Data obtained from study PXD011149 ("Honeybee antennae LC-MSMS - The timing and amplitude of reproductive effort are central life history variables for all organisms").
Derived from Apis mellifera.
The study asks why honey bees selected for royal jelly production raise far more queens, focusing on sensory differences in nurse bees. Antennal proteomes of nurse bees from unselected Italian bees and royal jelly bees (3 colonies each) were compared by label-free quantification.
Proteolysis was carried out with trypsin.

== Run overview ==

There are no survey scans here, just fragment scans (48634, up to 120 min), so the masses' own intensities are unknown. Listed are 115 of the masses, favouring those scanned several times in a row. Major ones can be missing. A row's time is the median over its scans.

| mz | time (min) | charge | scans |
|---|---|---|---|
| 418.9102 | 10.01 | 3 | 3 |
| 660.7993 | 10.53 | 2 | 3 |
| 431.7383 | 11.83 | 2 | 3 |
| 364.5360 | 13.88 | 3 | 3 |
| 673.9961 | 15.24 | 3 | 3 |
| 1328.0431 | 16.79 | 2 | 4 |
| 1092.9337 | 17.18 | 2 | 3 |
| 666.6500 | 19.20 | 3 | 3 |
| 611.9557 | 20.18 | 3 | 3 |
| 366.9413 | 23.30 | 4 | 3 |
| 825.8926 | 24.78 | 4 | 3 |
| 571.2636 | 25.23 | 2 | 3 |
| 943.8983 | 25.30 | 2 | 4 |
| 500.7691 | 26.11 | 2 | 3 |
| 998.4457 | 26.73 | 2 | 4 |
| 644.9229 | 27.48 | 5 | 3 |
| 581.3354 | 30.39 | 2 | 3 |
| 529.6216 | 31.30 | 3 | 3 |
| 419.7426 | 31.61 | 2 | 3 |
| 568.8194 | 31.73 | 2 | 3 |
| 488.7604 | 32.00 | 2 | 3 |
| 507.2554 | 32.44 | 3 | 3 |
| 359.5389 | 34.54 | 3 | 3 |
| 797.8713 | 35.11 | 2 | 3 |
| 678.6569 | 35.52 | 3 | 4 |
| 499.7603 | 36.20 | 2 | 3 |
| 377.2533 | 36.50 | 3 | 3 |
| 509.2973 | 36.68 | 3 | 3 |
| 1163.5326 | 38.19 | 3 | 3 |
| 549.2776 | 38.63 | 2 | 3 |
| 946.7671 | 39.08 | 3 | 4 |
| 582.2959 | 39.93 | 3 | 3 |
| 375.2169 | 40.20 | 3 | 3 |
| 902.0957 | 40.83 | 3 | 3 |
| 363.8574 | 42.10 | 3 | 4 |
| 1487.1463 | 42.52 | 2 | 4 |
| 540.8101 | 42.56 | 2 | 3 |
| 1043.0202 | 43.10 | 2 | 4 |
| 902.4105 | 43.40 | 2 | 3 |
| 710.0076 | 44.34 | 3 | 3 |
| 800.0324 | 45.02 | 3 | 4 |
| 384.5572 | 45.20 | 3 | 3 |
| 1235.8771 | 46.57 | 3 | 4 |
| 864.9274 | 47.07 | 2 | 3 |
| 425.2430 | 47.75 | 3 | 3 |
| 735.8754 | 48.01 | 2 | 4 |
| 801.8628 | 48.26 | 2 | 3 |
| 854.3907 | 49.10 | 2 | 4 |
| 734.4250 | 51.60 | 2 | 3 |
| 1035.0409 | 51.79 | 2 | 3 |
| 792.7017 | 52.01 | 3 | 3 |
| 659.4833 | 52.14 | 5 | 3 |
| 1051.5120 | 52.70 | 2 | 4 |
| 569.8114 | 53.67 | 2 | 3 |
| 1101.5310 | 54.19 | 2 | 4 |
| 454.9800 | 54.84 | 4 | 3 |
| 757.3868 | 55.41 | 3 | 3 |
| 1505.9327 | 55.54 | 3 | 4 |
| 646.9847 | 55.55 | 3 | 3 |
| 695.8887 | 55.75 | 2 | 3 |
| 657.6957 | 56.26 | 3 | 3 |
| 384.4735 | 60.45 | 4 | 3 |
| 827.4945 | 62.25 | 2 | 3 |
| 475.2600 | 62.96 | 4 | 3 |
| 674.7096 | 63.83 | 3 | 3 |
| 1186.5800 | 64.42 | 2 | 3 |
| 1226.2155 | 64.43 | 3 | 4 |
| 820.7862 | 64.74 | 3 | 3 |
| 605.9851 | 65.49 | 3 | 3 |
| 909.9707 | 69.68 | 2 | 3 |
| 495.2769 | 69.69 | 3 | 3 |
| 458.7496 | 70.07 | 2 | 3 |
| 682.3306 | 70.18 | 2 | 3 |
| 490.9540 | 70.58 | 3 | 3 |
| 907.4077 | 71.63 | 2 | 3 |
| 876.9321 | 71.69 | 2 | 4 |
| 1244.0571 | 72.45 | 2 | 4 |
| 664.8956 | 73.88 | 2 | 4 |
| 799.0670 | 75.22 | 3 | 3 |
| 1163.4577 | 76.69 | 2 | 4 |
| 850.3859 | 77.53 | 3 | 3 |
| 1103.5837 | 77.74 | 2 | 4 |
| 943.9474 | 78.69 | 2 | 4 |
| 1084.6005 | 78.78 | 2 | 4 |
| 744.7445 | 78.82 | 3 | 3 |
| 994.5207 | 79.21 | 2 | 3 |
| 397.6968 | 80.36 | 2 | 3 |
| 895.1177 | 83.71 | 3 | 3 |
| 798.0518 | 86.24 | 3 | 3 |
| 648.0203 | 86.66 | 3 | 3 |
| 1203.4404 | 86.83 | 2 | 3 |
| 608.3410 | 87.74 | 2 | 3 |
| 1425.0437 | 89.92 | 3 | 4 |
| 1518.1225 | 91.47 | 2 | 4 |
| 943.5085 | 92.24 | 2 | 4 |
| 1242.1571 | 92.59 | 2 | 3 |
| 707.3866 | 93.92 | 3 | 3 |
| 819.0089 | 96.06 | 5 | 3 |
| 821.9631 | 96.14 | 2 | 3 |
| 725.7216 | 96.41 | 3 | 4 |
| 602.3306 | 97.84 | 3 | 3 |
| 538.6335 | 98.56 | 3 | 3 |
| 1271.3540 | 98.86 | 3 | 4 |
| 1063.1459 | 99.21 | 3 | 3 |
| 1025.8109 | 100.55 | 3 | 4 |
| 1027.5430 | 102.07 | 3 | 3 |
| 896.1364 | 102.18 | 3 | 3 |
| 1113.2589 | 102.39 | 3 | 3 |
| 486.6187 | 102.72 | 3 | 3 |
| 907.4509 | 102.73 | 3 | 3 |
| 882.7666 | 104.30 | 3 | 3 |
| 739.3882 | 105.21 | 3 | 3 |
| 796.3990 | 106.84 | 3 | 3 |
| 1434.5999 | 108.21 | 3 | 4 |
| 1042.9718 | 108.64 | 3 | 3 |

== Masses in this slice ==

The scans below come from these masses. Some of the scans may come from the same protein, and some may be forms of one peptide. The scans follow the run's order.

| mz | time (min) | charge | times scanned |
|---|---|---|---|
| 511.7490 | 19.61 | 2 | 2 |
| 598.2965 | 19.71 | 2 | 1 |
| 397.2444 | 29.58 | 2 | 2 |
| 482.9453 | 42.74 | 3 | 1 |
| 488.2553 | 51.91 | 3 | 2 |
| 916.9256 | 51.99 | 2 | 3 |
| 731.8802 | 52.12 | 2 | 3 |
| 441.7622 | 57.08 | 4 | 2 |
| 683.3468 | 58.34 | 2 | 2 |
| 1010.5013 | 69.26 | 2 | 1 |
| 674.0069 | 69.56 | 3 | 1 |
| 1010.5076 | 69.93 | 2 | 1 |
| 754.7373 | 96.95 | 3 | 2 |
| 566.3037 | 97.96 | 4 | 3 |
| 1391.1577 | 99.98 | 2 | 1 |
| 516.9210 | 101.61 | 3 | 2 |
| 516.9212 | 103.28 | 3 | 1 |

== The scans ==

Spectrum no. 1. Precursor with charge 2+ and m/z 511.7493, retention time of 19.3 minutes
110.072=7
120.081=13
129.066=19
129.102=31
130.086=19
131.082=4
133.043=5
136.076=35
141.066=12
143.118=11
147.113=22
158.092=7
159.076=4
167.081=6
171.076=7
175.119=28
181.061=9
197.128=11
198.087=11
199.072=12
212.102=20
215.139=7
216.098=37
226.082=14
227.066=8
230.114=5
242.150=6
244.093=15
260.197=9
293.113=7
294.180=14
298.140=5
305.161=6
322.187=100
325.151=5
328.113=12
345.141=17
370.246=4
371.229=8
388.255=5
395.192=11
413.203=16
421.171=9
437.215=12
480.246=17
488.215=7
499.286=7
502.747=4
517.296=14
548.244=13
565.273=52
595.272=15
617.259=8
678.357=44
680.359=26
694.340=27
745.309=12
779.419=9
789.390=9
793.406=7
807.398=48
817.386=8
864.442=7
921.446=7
Explained peaks: [(322.19, "y2"), (565.27, "y4"), (807.40, "y6"), (678.36, "y5"), (216.10, "b2"), (175.12, "y1"), (345.14, "b3"), (244.09, "int(NE)"), (226.08, "int(NE-H2O)"), (120.08, "F immonium"), (548.24, "y4-NH3"), (328.11, "b3-NH3"), (199.07, "b2-NH3"), (437.22, "y3"), (198.09, "b2-H2O"), (789.39, "y6-H2O"), (921.45, "y7"), (158.09, "y1-NH3"), (305.16, "y2-NH3"), (242.15, "int(IQ)"), (502.75, "p-H2O^2")]
Match: TNEIQDFR
Posterior probability: 99%
Competing matches: n/a

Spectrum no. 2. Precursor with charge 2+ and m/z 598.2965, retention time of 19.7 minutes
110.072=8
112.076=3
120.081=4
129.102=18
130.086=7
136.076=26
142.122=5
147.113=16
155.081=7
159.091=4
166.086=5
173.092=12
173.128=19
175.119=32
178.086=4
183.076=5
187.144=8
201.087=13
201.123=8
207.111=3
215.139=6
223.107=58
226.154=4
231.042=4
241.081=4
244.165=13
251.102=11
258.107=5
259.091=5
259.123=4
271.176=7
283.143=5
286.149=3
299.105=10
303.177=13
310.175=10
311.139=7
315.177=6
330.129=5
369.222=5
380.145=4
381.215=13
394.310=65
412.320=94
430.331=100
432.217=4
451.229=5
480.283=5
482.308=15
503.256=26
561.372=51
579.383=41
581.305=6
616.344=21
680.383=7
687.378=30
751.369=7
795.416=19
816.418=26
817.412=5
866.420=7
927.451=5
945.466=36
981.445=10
Explained peaks: [(136.08, "Y immonium"), (129.10, "y1-H2O"), (147.11, "y1"), (981.45, "y8"), (310.18, "y2"), (187.14, "a2"), (130.09, "y1-NH3"), (866.42, "y7"), (215.14, "b2")]
Match: LTDADQELYK
Posterior probability: 90%
Competing matches: n/a

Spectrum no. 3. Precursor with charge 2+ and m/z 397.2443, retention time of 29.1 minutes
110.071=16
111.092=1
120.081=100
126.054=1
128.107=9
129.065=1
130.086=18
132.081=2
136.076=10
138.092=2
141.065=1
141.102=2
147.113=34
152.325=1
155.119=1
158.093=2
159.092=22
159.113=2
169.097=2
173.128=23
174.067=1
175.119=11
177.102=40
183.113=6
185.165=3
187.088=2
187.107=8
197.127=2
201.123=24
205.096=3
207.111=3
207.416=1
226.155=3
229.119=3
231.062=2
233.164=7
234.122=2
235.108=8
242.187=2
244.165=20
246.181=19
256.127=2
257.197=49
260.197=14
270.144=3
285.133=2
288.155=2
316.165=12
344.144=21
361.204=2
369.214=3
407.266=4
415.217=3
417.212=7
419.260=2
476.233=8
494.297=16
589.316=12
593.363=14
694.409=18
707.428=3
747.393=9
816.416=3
Explained peaks: [(120.08, "F immonium"), (147.11, "y1"), (201.12, "b2"), (173.13, "a2"), (694.41, "y6"), (130.09, "y1-NH3"), (494.30, "y4"), (593.36, "y5"), (260.20, "y2"), (187.11, "int(VS)"), (235.11, "int(SF)"), (183.11, "b2-H2O"), (407.27, "y3"), (270.14, "int(TVS-H2O)"), (207.11, "int(SF-CO)"), (369.21, "b4-H2O"), (159.11, "int(VS-CO)"), (169.10, "int(VS-H2O)"), (288.16, "int(TVS)"), (242.19, "y2-H2O")]
Match: VTVSFLK
Posterior probability: 99%
Competing matches: n/a

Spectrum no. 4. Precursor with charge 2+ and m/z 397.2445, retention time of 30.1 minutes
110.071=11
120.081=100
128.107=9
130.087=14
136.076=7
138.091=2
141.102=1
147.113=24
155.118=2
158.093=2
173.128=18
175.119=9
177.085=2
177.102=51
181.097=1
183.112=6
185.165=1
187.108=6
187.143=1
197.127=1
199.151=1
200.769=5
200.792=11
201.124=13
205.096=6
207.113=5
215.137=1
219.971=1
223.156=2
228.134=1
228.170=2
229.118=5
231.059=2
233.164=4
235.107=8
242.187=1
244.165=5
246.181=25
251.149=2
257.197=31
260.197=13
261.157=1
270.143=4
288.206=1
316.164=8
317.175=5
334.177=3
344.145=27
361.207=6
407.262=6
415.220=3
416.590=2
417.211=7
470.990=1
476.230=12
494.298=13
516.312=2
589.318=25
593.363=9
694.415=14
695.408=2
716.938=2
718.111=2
The same precursor as scan 3. The peaks in common include that scan's b2, y1, y2, y3, y4, y5 and y6.
Explained peaks: [(120.08, "F immonium"), (147.11, "y1"), (173.13, "a2"), (694.42, "y6"), (130.09, "y1-NH3"), (494.30, "y4"), (201.12, "b2"), (260.20, "y2"), (593.36, "y5"), (235.11, "int(SF)"), (316.16, "int(VSF-H2O)"), (407.26, "y3"), (183.11, "b2-H2O"), (187.11, "int(VS)"), (207.11, "int(SF-CO)"), (233.16, "int(FL-CO)"), (334.18, "int(VSF)"), (242.19, "y2-H2O"), (261.16, "int(FL)")]
Match: VTVSFLK
Posterior probability: 99%
Competing matches: n/a

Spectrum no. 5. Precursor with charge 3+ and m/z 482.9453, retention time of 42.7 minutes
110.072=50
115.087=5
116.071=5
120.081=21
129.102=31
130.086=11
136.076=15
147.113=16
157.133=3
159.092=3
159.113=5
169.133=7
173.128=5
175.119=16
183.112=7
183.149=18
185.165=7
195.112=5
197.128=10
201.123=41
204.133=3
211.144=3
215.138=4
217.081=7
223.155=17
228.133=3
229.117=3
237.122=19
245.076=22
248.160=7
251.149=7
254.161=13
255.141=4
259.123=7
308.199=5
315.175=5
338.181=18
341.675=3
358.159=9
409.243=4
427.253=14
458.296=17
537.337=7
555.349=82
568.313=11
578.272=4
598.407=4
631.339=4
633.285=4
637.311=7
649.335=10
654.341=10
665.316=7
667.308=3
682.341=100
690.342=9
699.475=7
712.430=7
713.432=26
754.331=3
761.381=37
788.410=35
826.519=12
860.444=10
Explained peaks: [(682.34, "b5"), (555.35, "y5"), (761.38, "b6-H2O"), (129.10, "y1-H2O"), (458.30, "y4"), (147.11, "y1"), (254.16, "b2"), (130.09, "y1-NH3"), (654.34, "a5"), (248.16, "y2"), (537.34, "y5-H2O"), (665.32, "b5-NH3"), (116.07, "y2-NH3^2"), (308.20, "int(PIP)"), (409.24, "int(PPLT)"), (341.68, "b5^2"), (159.09, "W immonium")]
Match: RPWQNPIPPLTK
Posterior probability: 99%
Competing matches: n/a

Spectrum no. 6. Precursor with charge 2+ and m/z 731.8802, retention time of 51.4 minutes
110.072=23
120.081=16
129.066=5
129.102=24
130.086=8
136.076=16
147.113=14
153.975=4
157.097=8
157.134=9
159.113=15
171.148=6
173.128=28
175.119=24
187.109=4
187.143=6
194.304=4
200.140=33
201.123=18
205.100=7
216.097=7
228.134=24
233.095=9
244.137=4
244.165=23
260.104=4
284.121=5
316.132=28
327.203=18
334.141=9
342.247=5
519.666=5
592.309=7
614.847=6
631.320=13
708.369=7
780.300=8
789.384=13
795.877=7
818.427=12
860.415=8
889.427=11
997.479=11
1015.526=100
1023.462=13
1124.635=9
Explained peaks: [(200.14, "a2"), (129.10, "y1-H2O"), (228.13, "b2"), (244.17, "y2"), (110.07, "H immonium"), (327.20, "b3"), (120.08, "F immonium"), (136.08, "Y immonium"), (147.11, "y1"), (1023.46, "y8"), (860.42, "y7"), (130.09, "y1-NH3"), (592.31, "y5")]
Match: NLVLYHMSNFPK
Posterior probability: 99%
Competing matches: n/a

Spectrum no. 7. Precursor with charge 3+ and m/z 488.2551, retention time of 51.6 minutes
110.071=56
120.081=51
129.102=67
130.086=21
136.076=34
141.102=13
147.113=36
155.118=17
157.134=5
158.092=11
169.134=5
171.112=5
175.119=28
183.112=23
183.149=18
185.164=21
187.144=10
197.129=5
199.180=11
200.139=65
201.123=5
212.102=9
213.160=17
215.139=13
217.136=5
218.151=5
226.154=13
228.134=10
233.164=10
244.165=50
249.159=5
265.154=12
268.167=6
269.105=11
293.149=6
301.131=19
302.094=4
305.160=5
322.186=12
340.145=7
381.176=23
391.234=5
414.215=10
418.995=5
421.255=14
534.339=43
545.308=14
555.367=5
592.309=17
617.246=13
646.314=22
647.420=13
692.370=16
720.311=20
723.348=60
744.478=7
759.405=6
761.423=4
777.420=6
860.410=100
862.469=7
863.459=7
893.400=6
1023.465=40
Same neutral mass as scan 6, at another charge and at about the same time. Shared peaks include scan 6's b2, y1, y2, y5, y7 and y8.
Explained peaks: [(860.41, "y7"), (129.10, "y1-H2O"), (200.14, "a2"), (723.35, "y6"), (110.07, "H immonium"), (120.08, "F immonium"), (244.17, "y2"), (1023.47, "y8"), (147.11, "y1"), (136.08, "Y immonium"), (130.09, "y1-NH3"), (185.16, "int(LV-CO)"), (301.13, "int(YH)"), (592.31, "y5"), (213.16, "int(LV)"), (226.15, "y2-H2O"), (269.11, "int(HM)"), (414.22, "int(LYH)"), (228.13, "b2"), (391.23, "y3")]
Match: NLVLYHMSNFPK
Posterior probability: 99%
Competing matches: n/a

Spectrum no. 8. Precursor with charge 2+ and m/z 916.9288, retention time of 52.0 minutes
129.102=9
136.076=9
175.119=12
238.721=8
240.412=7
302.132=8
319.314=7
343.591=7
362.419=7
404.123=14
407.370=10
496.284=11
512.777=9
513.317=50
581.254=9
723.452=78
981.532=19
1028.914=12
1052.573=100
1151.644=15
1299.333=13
Explained peaks: [(1052.57, "y9"), (723.45, "y6"), (513.32, "y4"), (981.53, "y8"), (1151.64, "y10"), (404.12, "int(C[Carbamidomethyl]EN)"), (175.12, "y1"), (496.28, "y4-NH3"), (136.08, "Y immonium")]
Match: DYC[Carbamidomethyl]ENVAEEPIPQLR
Posterior probability: 90%
Competing matches: n/a

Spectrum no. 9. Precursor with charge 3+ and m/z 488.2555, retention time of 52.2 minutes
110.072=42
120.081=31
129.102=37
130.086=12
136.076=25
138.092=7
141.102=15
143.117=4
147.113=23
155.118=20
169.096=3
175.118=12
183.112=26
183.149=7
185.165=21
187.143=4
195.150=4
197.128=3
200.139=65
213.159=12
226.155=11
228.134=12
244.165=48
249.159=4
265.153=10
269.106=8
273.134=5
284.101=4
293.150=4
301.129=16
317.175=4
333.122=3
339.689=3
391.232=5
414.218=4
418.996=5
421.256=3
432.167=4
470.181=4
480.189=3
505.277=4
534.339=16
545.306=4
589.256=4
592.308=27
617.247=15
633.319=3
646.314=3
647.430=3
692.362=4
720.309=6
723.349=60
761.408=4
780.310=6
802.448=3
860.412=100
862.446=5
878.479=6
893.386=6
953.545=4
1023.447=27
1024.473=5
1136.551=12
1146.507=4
Same neutral mass as scan 6, at another charge. Shared peaks include scan 6's b2, y1, y2, y5 and y7.
Explained peaks: [(860.41, "y7"), (200.14, "a2"), (723.35, "y6"), (244.17, "y2"), (110.07, "H immonium"), (129.10, "y1-H2O"), (120.08, "F immonium"), (592.31, "y5"), (136.08, "Y immonium"), (147.11, "y1"), (185.17, "int(LV-CO)"), (301.13, "int(YH)"), (213.16, "int(LV)"), (130.09, "y1-NH3"), (1136.55, "y9"), (228.13, "b2"), (226.16, "y2-H2O"), (269.11, "int(HM)"), (273.13, "int(YH-CO)"), (391.23, "y3"), (505.28, "y4"), (432.17, "int(YHM)"), (470.18, "int(HMSN)"), (480.19, "int(MSNF)"), (333.12, "int(MSN)")]
Match: NLVLYHMSNFPK
Posterior probability: 99%
Competing matches: n/a

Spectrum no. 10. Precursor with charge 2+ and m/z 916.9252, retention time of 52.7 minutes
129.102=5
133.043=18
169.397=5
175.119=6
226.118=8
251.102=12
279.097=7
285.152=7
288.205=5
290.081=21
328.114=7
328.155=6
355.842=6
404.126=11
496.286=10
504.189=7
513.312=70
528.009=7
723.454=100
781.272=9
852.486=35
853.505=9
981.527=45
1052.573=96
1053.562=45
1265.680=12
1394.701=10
The same precursor as scan 8. Shared peaks include that scan's y1, y4, y6, y8 and y9.
Explained peaks: [(723.45, "y6"), (1052.57, "y9"), (513.31, "y4"), (981.53, "y8"), (852.49, "y7"), (290.08, "int(C[Carbamidomethyl]E)"), (133.04, "C(cam) immonium"), (251.10, "a2"), (1265.68, "y11"), (496.29, "y4-NH3"), (1394.70, "y12"), (781.27, "b6"), (226.12, "int(PQ)"), (285.15, "int(NVA)"), (279.10, "b2"), (175.12, "y1"), (288.21, "y2")]
Match: DYC[Carbamidomethyl]ENVAEEPIPQLR
Posterior probability: 99%
Competing matches: n/a

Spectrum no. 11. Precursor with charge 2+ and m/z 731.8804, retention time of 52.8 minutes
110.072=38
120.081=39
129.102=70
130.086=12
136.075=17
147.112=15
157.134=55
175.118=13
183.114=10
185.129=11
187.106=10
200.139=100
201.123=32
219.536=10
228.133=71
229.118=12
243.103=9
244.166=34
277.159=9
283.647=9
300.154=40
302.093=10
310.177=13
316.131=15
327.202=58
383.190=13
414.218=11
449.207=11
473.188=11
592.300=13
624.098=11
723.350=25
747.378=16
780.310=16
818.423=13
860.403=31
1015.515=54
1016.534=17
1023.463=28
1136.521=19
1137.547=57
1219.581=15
Same precursor as scan 6. Shared peaks include scan 6's b2, b3, y1, y2, y5, y7 and y8.
Explained peaks: [(200.14, "a2"), (228.13, "b2"), (129.10, "y1-H2O"), (327.20, "b3"), (120.08, "F immonium"), (110.07, "H immonium"), (244.17, "y2"), (860.40, "y7"), (1023.46, "y8"), (723.35, "y6"), (136.08, "Y immonium"), (1219.58, "b10"), (147.11, "y1"), (310.18, "b3-NH3"), (592.30, "y5"), (130.09, "y1-NH3")]
Match: NLVLYHMSNFPK
Posterior probability: 99%
Competing matches: n/a

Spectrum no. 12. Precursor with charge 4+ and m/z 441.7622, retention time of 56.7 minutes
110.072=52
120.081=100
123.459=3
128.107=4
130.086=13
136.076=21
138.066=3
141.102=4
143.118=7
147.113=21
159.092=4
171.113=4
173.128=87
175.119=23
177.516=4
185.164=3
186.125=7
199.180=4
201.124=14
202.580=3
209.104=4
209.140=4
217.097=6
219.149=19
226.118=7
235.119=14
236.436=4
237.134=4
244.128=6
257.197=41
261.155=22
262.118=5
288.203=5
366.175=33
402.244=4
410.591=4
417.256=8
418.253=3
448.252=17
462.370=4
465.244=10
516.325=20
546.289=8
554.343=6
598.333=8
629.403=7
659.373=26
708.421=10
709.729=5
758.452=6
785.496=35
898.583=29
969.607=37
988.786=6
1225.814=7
Explained peaks: [(120.08, "F immonium"), (173.13, "int(VT-CO)"), (110.07, "H immonium"), (969.61, "y9"), (785.50, "y7"), (898.58, "y8"), (175.12, "y1"), (516.33, "y4"), (219.15, "a2"), (201.12, "int(VT)"), (235.12, "int(PH)"), (417.26, "y3"), (629.40, "y5"), (143.12, "int(LG-CO)"), (262.12, "int(FN)"), (171.11, "int(LG)"), (209.10, "int(HA)")]
Match: VFNVTPHALGVIVNKR
Posterior probability: 90%
Competing matches: n/a

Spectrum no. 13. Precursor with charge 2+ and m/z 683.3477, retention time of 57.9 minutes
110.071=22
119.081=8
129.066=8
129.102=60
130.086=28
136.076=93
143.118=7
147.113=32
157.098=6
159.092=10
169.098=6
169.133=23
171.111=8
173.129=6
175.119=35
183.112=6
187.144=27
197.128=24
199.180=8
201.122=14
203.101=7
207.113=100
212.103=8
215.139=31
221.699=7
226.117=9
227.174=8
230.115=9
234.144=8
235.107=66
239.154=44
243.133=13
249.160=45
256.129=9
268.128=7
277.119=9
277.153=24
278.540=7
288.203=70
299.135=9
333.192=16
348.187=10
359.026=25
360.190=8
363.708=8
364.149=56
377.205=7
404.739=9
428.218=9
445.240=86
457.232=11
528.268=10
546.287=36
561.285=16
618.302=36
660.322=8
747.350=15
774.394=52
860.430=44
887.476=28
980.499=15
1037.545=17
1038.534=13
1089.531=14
Explained peaks: [(136.08, "Y immonium"), (129.10, "y1-H2O"), (249.16, "a2"), (860.43, "y7"), (618.30, "y5"), (147.11, "y1"), (130.09, "y1-NH3"), (277.15, "b2"), (561.29, "y4"), (333.19, "y2"), (747.35, "y6"), (1089.53, "y9"), (159.09, "W immonium"), (360.19, "b3-H2O")]
Match: YLTQLEGPMWK
Posterior probability: 99%
Competing matches: n/a
Further peaks fit a co-eluting peptide: SFEILLDTPNSK, charge 2, m/z 682.36; its peaks: y2 234.14, b2 235.11, y3 348.19, b3 364.15, y4 445.24, y5 546.29, y7 774.39, y8 887.48

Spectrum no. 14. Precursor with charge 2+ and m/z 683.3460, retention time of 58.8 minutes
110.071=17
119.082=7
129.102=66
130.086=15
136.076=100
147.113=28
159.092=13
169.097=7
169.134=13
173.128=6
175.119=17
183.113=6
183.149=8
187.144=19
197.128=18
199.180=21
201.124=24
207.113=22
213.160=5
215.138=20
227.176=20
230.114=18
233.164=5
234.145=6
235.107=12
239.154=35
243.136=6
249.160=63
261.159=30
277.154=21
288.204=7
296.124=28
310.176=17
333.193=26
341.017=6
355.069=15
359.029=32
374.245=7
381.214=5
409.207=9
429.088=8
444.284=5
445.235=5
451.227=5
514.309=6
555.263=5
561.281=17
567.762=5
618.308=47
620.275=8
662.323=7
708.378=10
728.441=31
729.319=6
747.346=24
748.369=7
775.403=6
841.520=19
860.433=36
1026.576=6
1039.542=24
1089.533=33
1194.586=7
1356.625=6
The same precursor as scan 13. The peaks in common include scan 13's b2, y1, y2, y4, y5, y6, y7 and y9.
Explained peaks: [(136.08, "Y immonium"), (129.10, "y1-H2O"), (249.16, "a2"), (618.31, "y5"), (860.43, "y7"), (1089.53, "y9"), (147.11, "y1"), (333.19, "y2"), (747.35, "y6"), (277.15, "b2"), (561.28, "y4"), (130.09, "y1-NH3"), (159.09, "W immonium")]
Match: YLTQLEGPMWK
Posterior probability: 99%
Competing matches: n/a

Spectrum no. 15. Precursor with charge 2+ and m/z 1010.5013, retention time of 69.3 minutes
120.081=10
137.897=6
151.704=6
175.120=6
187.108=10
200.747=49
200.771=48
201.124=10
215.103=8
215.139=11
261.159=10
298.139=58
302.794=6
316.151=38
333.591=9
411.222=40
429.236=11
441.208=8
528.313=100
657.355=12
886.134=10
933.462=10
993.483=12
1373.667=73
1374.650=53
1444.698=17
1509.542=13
Explained peaks: [(528.31, "y5"), (1373.67, "y13"), (298.14, "b3-H2O"), (411.22, "b4-H2O"), (316.15, "b3"), (1444.70, "y14"), (657.36, "y6"), (215.14, "int(TL)"), (429.24, "b4"), (933.46, "y8"), (187.11, "a2"), (201.12, "int(VT)"), (261.16, "int(LF)"), (120.08, "F immonium"), (441.21, "int(PSNAA)"), (215.10, "b2")]
Match: DVTLFAPSNAAFEEPGVQK
Posterior probability: 90%
Competing matches: n/a

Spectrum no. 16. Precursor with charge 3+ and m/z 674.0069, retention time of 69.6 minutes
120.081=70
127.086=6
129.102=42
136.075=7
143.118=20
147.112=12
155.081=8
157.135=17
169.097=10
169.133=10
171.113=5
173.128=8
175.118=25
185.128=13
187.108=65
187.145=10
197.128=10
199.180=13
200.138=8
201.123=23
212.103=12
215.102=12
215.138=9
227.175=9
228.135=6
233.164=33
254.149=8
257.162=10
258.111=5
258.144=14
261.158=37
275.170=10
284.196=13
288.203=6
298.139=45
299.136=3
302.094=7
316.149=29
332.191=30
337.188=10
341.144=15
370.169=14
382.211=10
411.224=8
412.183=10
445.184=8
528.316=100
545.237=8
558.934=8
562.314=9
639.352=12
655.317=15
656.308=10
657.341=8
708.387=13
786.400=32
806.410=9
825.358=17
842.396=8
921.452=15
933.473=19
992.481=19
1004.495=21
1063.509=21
Same neutral mass as scan 15, in a different charge state and at about the same time. Recurring here: that scan's b2, b3, y5 and y8.
Explained peaks: [(528.32, "y5"), (120.08, "F immonium"), (187.11, "a2"), (298.14, "b3-H2O"), (129.10, "y1-H2O"), (261.16, "int(LF)"), (233.16, "int(LF-CO)"), (786.40, "y7"), (316.15, "b3"), (201.12, "int(VT)"), (1004.50, "y9"), (933.47, "y8"), (370.17, "int(APSN)"), (258.14, "y2-NH3"), (147.11, "y1"), (215.10, "b2"), (639.35, "y6-H2O"), (382.21, "int(PGVQ)"), (197.13, "int(TL-H2O)"), (275.17, "y2"), (169.10, "int(AP)"), (187.15, "int(TL-CO)"), (257.16, "y2-H2O"), (215.14, "int(TL)"), (155.08, "int(PG)"), (254.15, "int(PGV)"), (173.13, "int(VT-CO)"), (411.22, "b4-H2O"), (200.14, "int(VQ-CO)"), (127.09, "int(PG-CO)"), (228.14, "int(VQ)"), (299.14, "int(PSN)")]
Match: DVTLFAPSNAAFEEPGVQK
Posterior probability: 90%
Competing matches: n/a

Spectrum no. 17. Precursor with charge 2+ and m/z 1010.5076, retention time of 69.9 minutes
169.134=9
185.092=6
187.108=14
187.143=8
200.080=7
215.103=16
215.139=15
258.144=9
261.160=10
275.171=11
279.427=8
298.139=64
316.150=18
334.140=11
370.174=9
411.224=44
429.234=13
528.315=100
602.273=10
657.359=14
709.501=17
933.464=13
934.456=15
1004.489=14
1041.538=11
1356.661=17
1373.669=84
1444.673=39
The same neutral mass as scan 16, in a different charge state and at about the same time. Shared peaks include scan 16's b2, b3, y2, y5 and y8.
Explained peaks: [(528.32, "y5"), (1373.67, "y13"), (298.14, "b3-H2O"), (411.22, "b4-H2O"), (316.15, "b3"), (215.10, "b2"), (215.14, "int(TL)"), (187.11, "a2"), (657.36, "y6"), (429.23, "b4"), (933.46, "y8"), (275.17, "y2"), (261.16, "int(LF)"), (370.17, "int(APSN)"), (258.14, "y2-NH3"), (187.14, "int(TL-CO)"), (185.09, "int(PS)")]
Match: DVTLFAPSNAAFEEPGVQK
Posterior probability: 99%
Competing matches: n/a

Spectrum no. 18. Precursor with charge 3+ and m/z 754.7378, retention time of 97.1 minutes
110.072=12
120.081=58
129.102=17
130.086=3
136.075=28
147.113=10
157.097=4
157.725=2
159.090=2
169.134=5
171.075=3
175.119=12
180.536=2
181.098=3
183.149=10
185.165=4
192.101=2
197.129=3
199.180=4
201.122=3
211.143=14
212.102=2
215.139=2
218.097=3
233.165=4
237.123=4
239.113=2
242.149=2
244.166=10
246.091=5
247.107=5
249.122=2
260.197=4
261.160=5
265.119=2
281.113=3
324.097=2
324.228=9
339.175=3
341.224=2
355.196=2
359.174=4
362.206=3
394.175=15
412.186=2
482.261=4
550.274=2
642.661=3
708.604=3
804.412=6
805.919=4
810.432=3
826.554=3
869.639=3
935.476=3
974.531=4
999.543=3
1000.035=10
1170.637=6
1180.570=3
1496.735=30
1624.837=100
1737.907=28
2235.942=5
Explained peaks: [(1624.84, "y14"), (120.08, "F immonium"), (1737.91, "y15"), (136.08, "Y immonium"), (129.10, "y1-H2O"), (394.18, "b3-H2O"), (211.14, "int(IP)"), (183.15, "int(IP-CO)"), (147.11, "y1"), (324.23, "int(LIP)"), (1170.64, "y10"), (804.41, "y14-NH3^2"), (247.11, "b2-H2O"), (261.16, "int(FL)"), (169.13, "int(PV-CO)"), (233.17, "int(FL-CO)"), (237.12, "a2"), (197.13, "int(PV)"), (999.54, "y17^2"), (810.43, "y7"), (362.21, "int(TFL)"), (130.09, "y1-NH3"), (412.19, "b3"), (355.20, "y3-H2O"), (265.12, "b2"), (249.12, "int(TF)")]
Match: YTFLIPVEEGFRPSPRPEK
Posterior probability: 90%
Competing matches: n/a

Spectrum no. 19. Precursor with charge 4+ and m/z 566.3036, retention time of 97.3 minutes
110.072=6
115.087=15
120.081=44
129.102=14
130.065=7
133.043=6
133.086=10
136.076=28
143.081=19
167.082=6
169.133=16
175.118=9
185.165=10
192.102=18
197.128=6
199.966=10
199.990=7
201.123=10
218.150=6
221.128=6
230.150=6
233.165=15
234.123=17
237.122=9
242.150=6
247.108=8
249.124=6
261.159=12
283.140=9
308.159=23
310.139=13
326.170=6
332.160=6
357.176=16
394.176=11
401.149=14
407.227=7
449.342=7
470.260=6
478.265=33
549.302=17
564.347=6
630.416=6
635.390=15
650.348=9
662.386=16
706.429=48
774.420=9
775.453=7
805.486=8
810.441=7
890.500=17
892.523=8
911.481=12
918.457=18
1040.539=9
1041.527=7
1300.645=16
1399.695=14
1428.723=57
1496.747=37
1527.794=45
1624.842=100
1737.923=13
The same neutral mass as scan 18, in a different charge state and at about the same time. Recurring here: that scan's y7, y14 and y15.
Explained peaks: [(1624.84, "y14"), (1428.72, "y12"), (1527.79, "y13"), (120.08, "F immonium"), (136.08, "Y immonium"), (308.16, "int(PVE-H2O)"), (129.10, "y1-H2O"), (1737.92, "y15"), (394.18, "b3-H2O"), (237.12, "a2"), (650.35, "y11^2"), (247.11, "b2-H2O"), (810.44, "y7"), (326.17, "int(PVE)")]
Match: YTFLIPVEEGFRPSPRPEK
Posterior probability: 90%
Competing matches: n/a

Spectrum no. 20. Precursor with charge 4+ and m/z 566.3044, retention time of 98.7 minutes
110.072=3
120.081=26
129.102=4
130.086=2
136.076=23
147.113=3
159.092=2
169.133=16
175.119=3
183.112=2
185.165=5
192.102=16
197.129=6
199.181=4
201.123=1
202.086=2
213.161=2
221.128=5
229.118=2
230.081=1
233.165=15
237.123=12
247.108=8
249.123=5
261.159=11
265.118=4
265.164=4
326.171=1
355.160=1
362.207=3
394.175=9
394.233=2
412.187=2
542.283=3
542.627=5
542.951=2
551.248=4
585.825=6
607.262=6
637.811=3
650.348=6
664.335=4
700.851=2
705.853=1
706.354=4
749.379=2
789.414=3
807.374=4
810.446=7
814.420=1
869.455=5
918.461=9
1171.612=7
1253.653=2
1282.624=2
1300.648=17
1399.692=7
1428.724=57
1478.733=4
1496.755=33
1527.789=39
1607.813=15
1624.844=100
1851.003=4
The same neutral mass as scan 18, in a different charge state, but 2 min later. The peaks in common include scan 18's b2, b3, y1, y7 and y14.
Explained peaks: [(1624.84, "y14"), (1428.72, "y12"), (1527.79, "y13"), (120.08, "F immonium"), (136.08, "Y immonium"), (169.13, "int(PV-CO)"), (1607.81, "y14-NH3"), (233.17, "int(FL-CO)"), (237.12, "a2"), (261.16, "int(FL)"), (394.18, "b3-H2O"), (247.11, "b2-H2O"), (810.45, "y7"), (650.35, "y11^2"), (585.83, "y10^2"), (197.13, "int(PV)"), (249.12, "int(TF)"), (221.13, "int(TF-CO)"), (706.35, "y12-NH3^2"), (129.10, "y1-H2O"), (265.12, "b2"), (1851.00, "y16"), (362.21, "int(TFL)"), (147.11, "y1"), (542.28, "y14^3"), (412.19, "b3"), (229.12, "int(VE)"), (130.09, "y1-NH3"), (326.17, "int(PVE)"), (705.85, "y12-H2O^2"), (201.12, "int(VE-CO)")]
Match: YTFLIPVEEGFRPSPRPEK
Posterior probability: 99%
Competing matches: n/a

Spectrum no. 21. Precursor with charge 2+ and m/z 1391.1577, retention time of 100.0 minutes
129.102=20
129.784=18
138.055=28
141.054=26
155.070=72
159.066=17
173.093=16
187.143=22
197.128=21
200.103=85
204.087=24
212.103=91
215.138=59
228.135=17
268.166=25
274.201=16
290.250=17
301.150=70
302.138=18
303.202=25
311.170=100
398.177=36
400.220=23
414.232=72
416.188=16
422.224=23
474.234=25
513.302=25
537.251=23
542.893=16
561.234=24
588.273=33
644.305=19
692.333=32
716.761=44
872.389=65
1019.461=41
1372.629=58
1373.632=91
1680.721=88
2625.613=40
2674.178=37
Explained peaks: [(311.17, "int(VPN)"), (1680.72, "y14"), (414.23, "b4"), (301.15, "int(TAQ)"), (872.39, "y8"), (215.14, "b2"), (1019.46, "y9"), (398.18, "int(PWN)"), (474.23, "int(PNVY)"), (268.17, "b3-H2O"), (513.30, "b5"), (537.25, "y5"), (400.22, "int(TAQV)"), (422.22, "y4"), (187.14, "a2"), (197.13, "b2-H2O"), (129.10, "y1-H2O")]
Match: LTAQVPNVYN[Deamidated]PWNTYFSTFDTSSK
Posterior probability: 40%
Competing matches: LTAQVPN[Deamidated]VYNPWNTYFSTFDTSSK - 40%

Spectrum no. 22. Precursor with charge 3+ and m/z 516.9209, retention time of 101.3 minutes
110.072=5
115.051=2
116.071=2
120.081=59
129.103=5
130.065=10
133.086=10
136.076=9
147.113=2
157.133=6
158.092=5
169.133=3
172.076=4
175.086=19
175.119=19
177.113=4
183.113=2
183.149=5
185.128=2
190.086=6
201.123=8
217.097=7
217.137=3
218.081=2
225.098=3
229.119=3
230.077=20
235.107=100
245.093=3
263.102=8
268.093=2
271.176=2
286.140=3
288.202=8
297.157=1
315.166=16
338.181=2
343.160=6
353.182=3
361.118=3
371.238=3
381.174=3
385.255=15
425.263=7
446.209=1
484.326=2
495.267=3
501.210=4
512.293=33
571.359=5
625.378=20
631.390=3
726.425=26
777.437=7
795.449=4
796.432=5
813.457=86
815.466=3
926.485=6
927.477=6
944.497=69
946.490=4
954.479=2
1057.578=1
Explained peaks: [(235.11, "a2"), (813.46, "y7"), (944.50, "y8"), (120.08, "F immonium"), (512.29, "y4"), (726.43, "y6"), (230.08, "int(GGD)"), (625.38, "y5"), (175.12, "y1"), (288.20, "y2"), (263.10, "b2"), (201.12, "int(IS)"), (425.26, "y3"), (927.48, "y8-NH3"), (926.49, "y8-H2O"), (343.16, "int(GGDI)"), (110.07, "H immonium"), (158.09, "y1-NH3"), (796.43, "y7-NH3"), (795.45, "y7-H2O"), (225.10, "int(SH)"), (229.12, "int(DI)"), (245.09, "b2-H2O"), (495.27, "y4-NH3"), (286.14, "int(GDI)"), (115.05, "int(GG)"), (271.18, "y2-NH3"), (338.18, "int(ISH)"), (183.11, "int(IS-H2O)"), (1057.58, "y9")]
Match: DFGGDIMSTISHLR
Posterior probability: 99%
Competing matches: n/a

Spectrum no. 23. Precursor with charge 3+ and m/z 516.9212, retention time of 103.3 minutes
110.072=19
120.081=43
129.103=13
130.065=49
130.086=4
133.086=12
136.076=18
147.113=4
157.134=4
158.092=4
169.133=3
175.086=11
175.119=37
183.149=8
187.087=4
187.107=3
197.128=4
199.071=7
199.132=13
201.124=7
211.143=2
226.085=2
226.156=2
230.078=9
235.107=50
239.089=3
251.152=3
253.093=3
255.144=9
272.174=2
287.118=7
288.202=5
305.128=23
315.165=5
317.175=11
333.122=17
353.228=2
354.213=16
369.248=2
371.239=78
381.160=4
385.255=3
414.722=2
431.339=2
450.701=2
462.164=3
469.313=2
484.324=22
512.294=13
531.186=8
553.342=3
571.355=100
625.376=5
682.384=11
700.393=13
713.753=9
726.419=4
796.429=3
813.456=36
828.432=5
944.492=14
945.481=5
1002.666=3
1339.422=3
Same precursor as scan 22, but 2 min later. Recurring here: that scan's y1, y2, y4, y5, y6, y7 and y8.
Explained peaks: [(235.11, "a2"), (120.08, "F immonium"), (175.12, "y1"), (813.46, "y7"), (110.07, "H immonium"), (944.49, "y8"), (512.29, "y4"), (230.08, "int(GGD)"), (625.38, "y5"), (288.20, "y2"), (726.42, "y6"), (158.09, "y1-NH3"), (796.43, "y7-NH3")]
Match: DFGGDIMSTISHLR
Posterior probability: 99%
Competing matches: n/a

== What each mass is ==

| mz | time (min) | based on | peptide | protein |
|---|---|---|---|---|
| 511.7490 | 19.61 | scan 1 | TNEIQDFR | Uncharacterized protein C05D11.1 isoform X1 (A0A7M7LR88) |
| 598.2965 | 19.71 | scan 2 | LTDADQELYK | G protein-coupled receptor kinase (A0A7M7MLT7) |
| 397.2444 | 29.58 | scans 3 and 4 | VTVSFLK | Fasciclin-1 isoform X5 (A0A7M7MN20) |
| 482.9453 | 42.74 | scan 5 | RPWQNPIPPLTK | Uncharacterized protein C05D11.1 isoform X1 (A0A7M7LR88) |
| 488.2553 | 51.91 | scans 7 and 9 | NLVLYHMSNFPK | Fasciclin-1 isoform X5 (A0A7M7MN20) |
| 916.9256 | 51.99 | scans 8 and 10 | DYC[Carbamidomethyl]ENVAEEPIPQLR | G protein-coupled receptor kinase (A0A7M7MLT7) |
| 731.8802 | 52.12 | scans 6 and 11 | NLVLYHMSNFPK | Fasciclin-1 isoform X5 (A0A7M7MN20) |
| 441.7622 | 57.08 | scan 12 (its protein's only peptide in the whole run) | VFNVTPHALGVIVNKR | Large ribosomal subunit protein eL21 (A0A7M7G139) (rests on one peptide) |
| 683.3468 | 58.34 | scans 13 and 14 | YLTQLEGPMWK | Uncharacterized protein C05D11.1 isoform X1 (A0A7M7LR88) |
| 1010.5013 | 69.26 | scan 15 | DVTLFAPSNAAFEEPGVQK | Fasciclin-1 isoform X5 (A0A7M7MN20) |
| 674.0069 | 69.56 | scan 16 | DVTLFAPSNAAFEEPGVQK | Fasciclin-1 isoform X5 (A0A7M7MN20) |
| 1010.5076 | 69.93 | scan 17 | DVTLFAPSNAAFEEPGVQK | Fasciclin-1 isoform X5 (A0A7M7MN20) |
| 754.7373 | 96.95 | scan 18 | YTFLIPVEEGFRPSPRPEK | Fasciclin-1 isoform X5 (A0A7M7MN20) |
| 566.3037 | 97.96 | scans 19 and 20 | YTFLIPVEEGFRPSPRPEK | Fasciclin-1 isoform X5 (A0A7M7MN20) |
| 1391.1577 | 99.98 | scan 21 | LTAQVPNVYN[Deamidated]PWNTYFSTFDTSSK (uncertain) | Uncharacterized protein C05D11.1 isoform X1 (A0A7M7LR88) |
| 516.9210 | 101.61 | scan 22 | DFGGDIMSTISHLR | Fasciclin-1 isoform X5 (A0A7M7MN20) |
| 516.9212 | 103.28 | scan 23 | DFGGDIMSTISHLR | Fasciclin-1 isoform X5 (A0A7M7MN20) |

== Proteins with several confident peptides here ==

- Scans 1, 5, 13, 14 and 21: 4 peptides of Uncharacterized protein C05D11.1 isoform X1 (LOC411714, A0A7M7LR88). These scans cover residues 261-272, 431-438, 769-792 and 851-861 of its 1028 residues.
- Scans 2, 8 and 10: 2 peptides of G protein-coupled receptor kinase (LOC413197, A0A7M7MLT7). These scans cover residues 70-84 and 499-508 of its 687 residues.
- Scans 3, 4, 6, 7, 9, 11, 15, 16, 17, 18, 19, 20, 22 and 23: 5 peptides of Fasciclin-1 isoform X5 (LOC411344, A0A7M7MN20). These scans cover residues 78-89, 213-231, 269-275 and 354-386 of its 670 residues.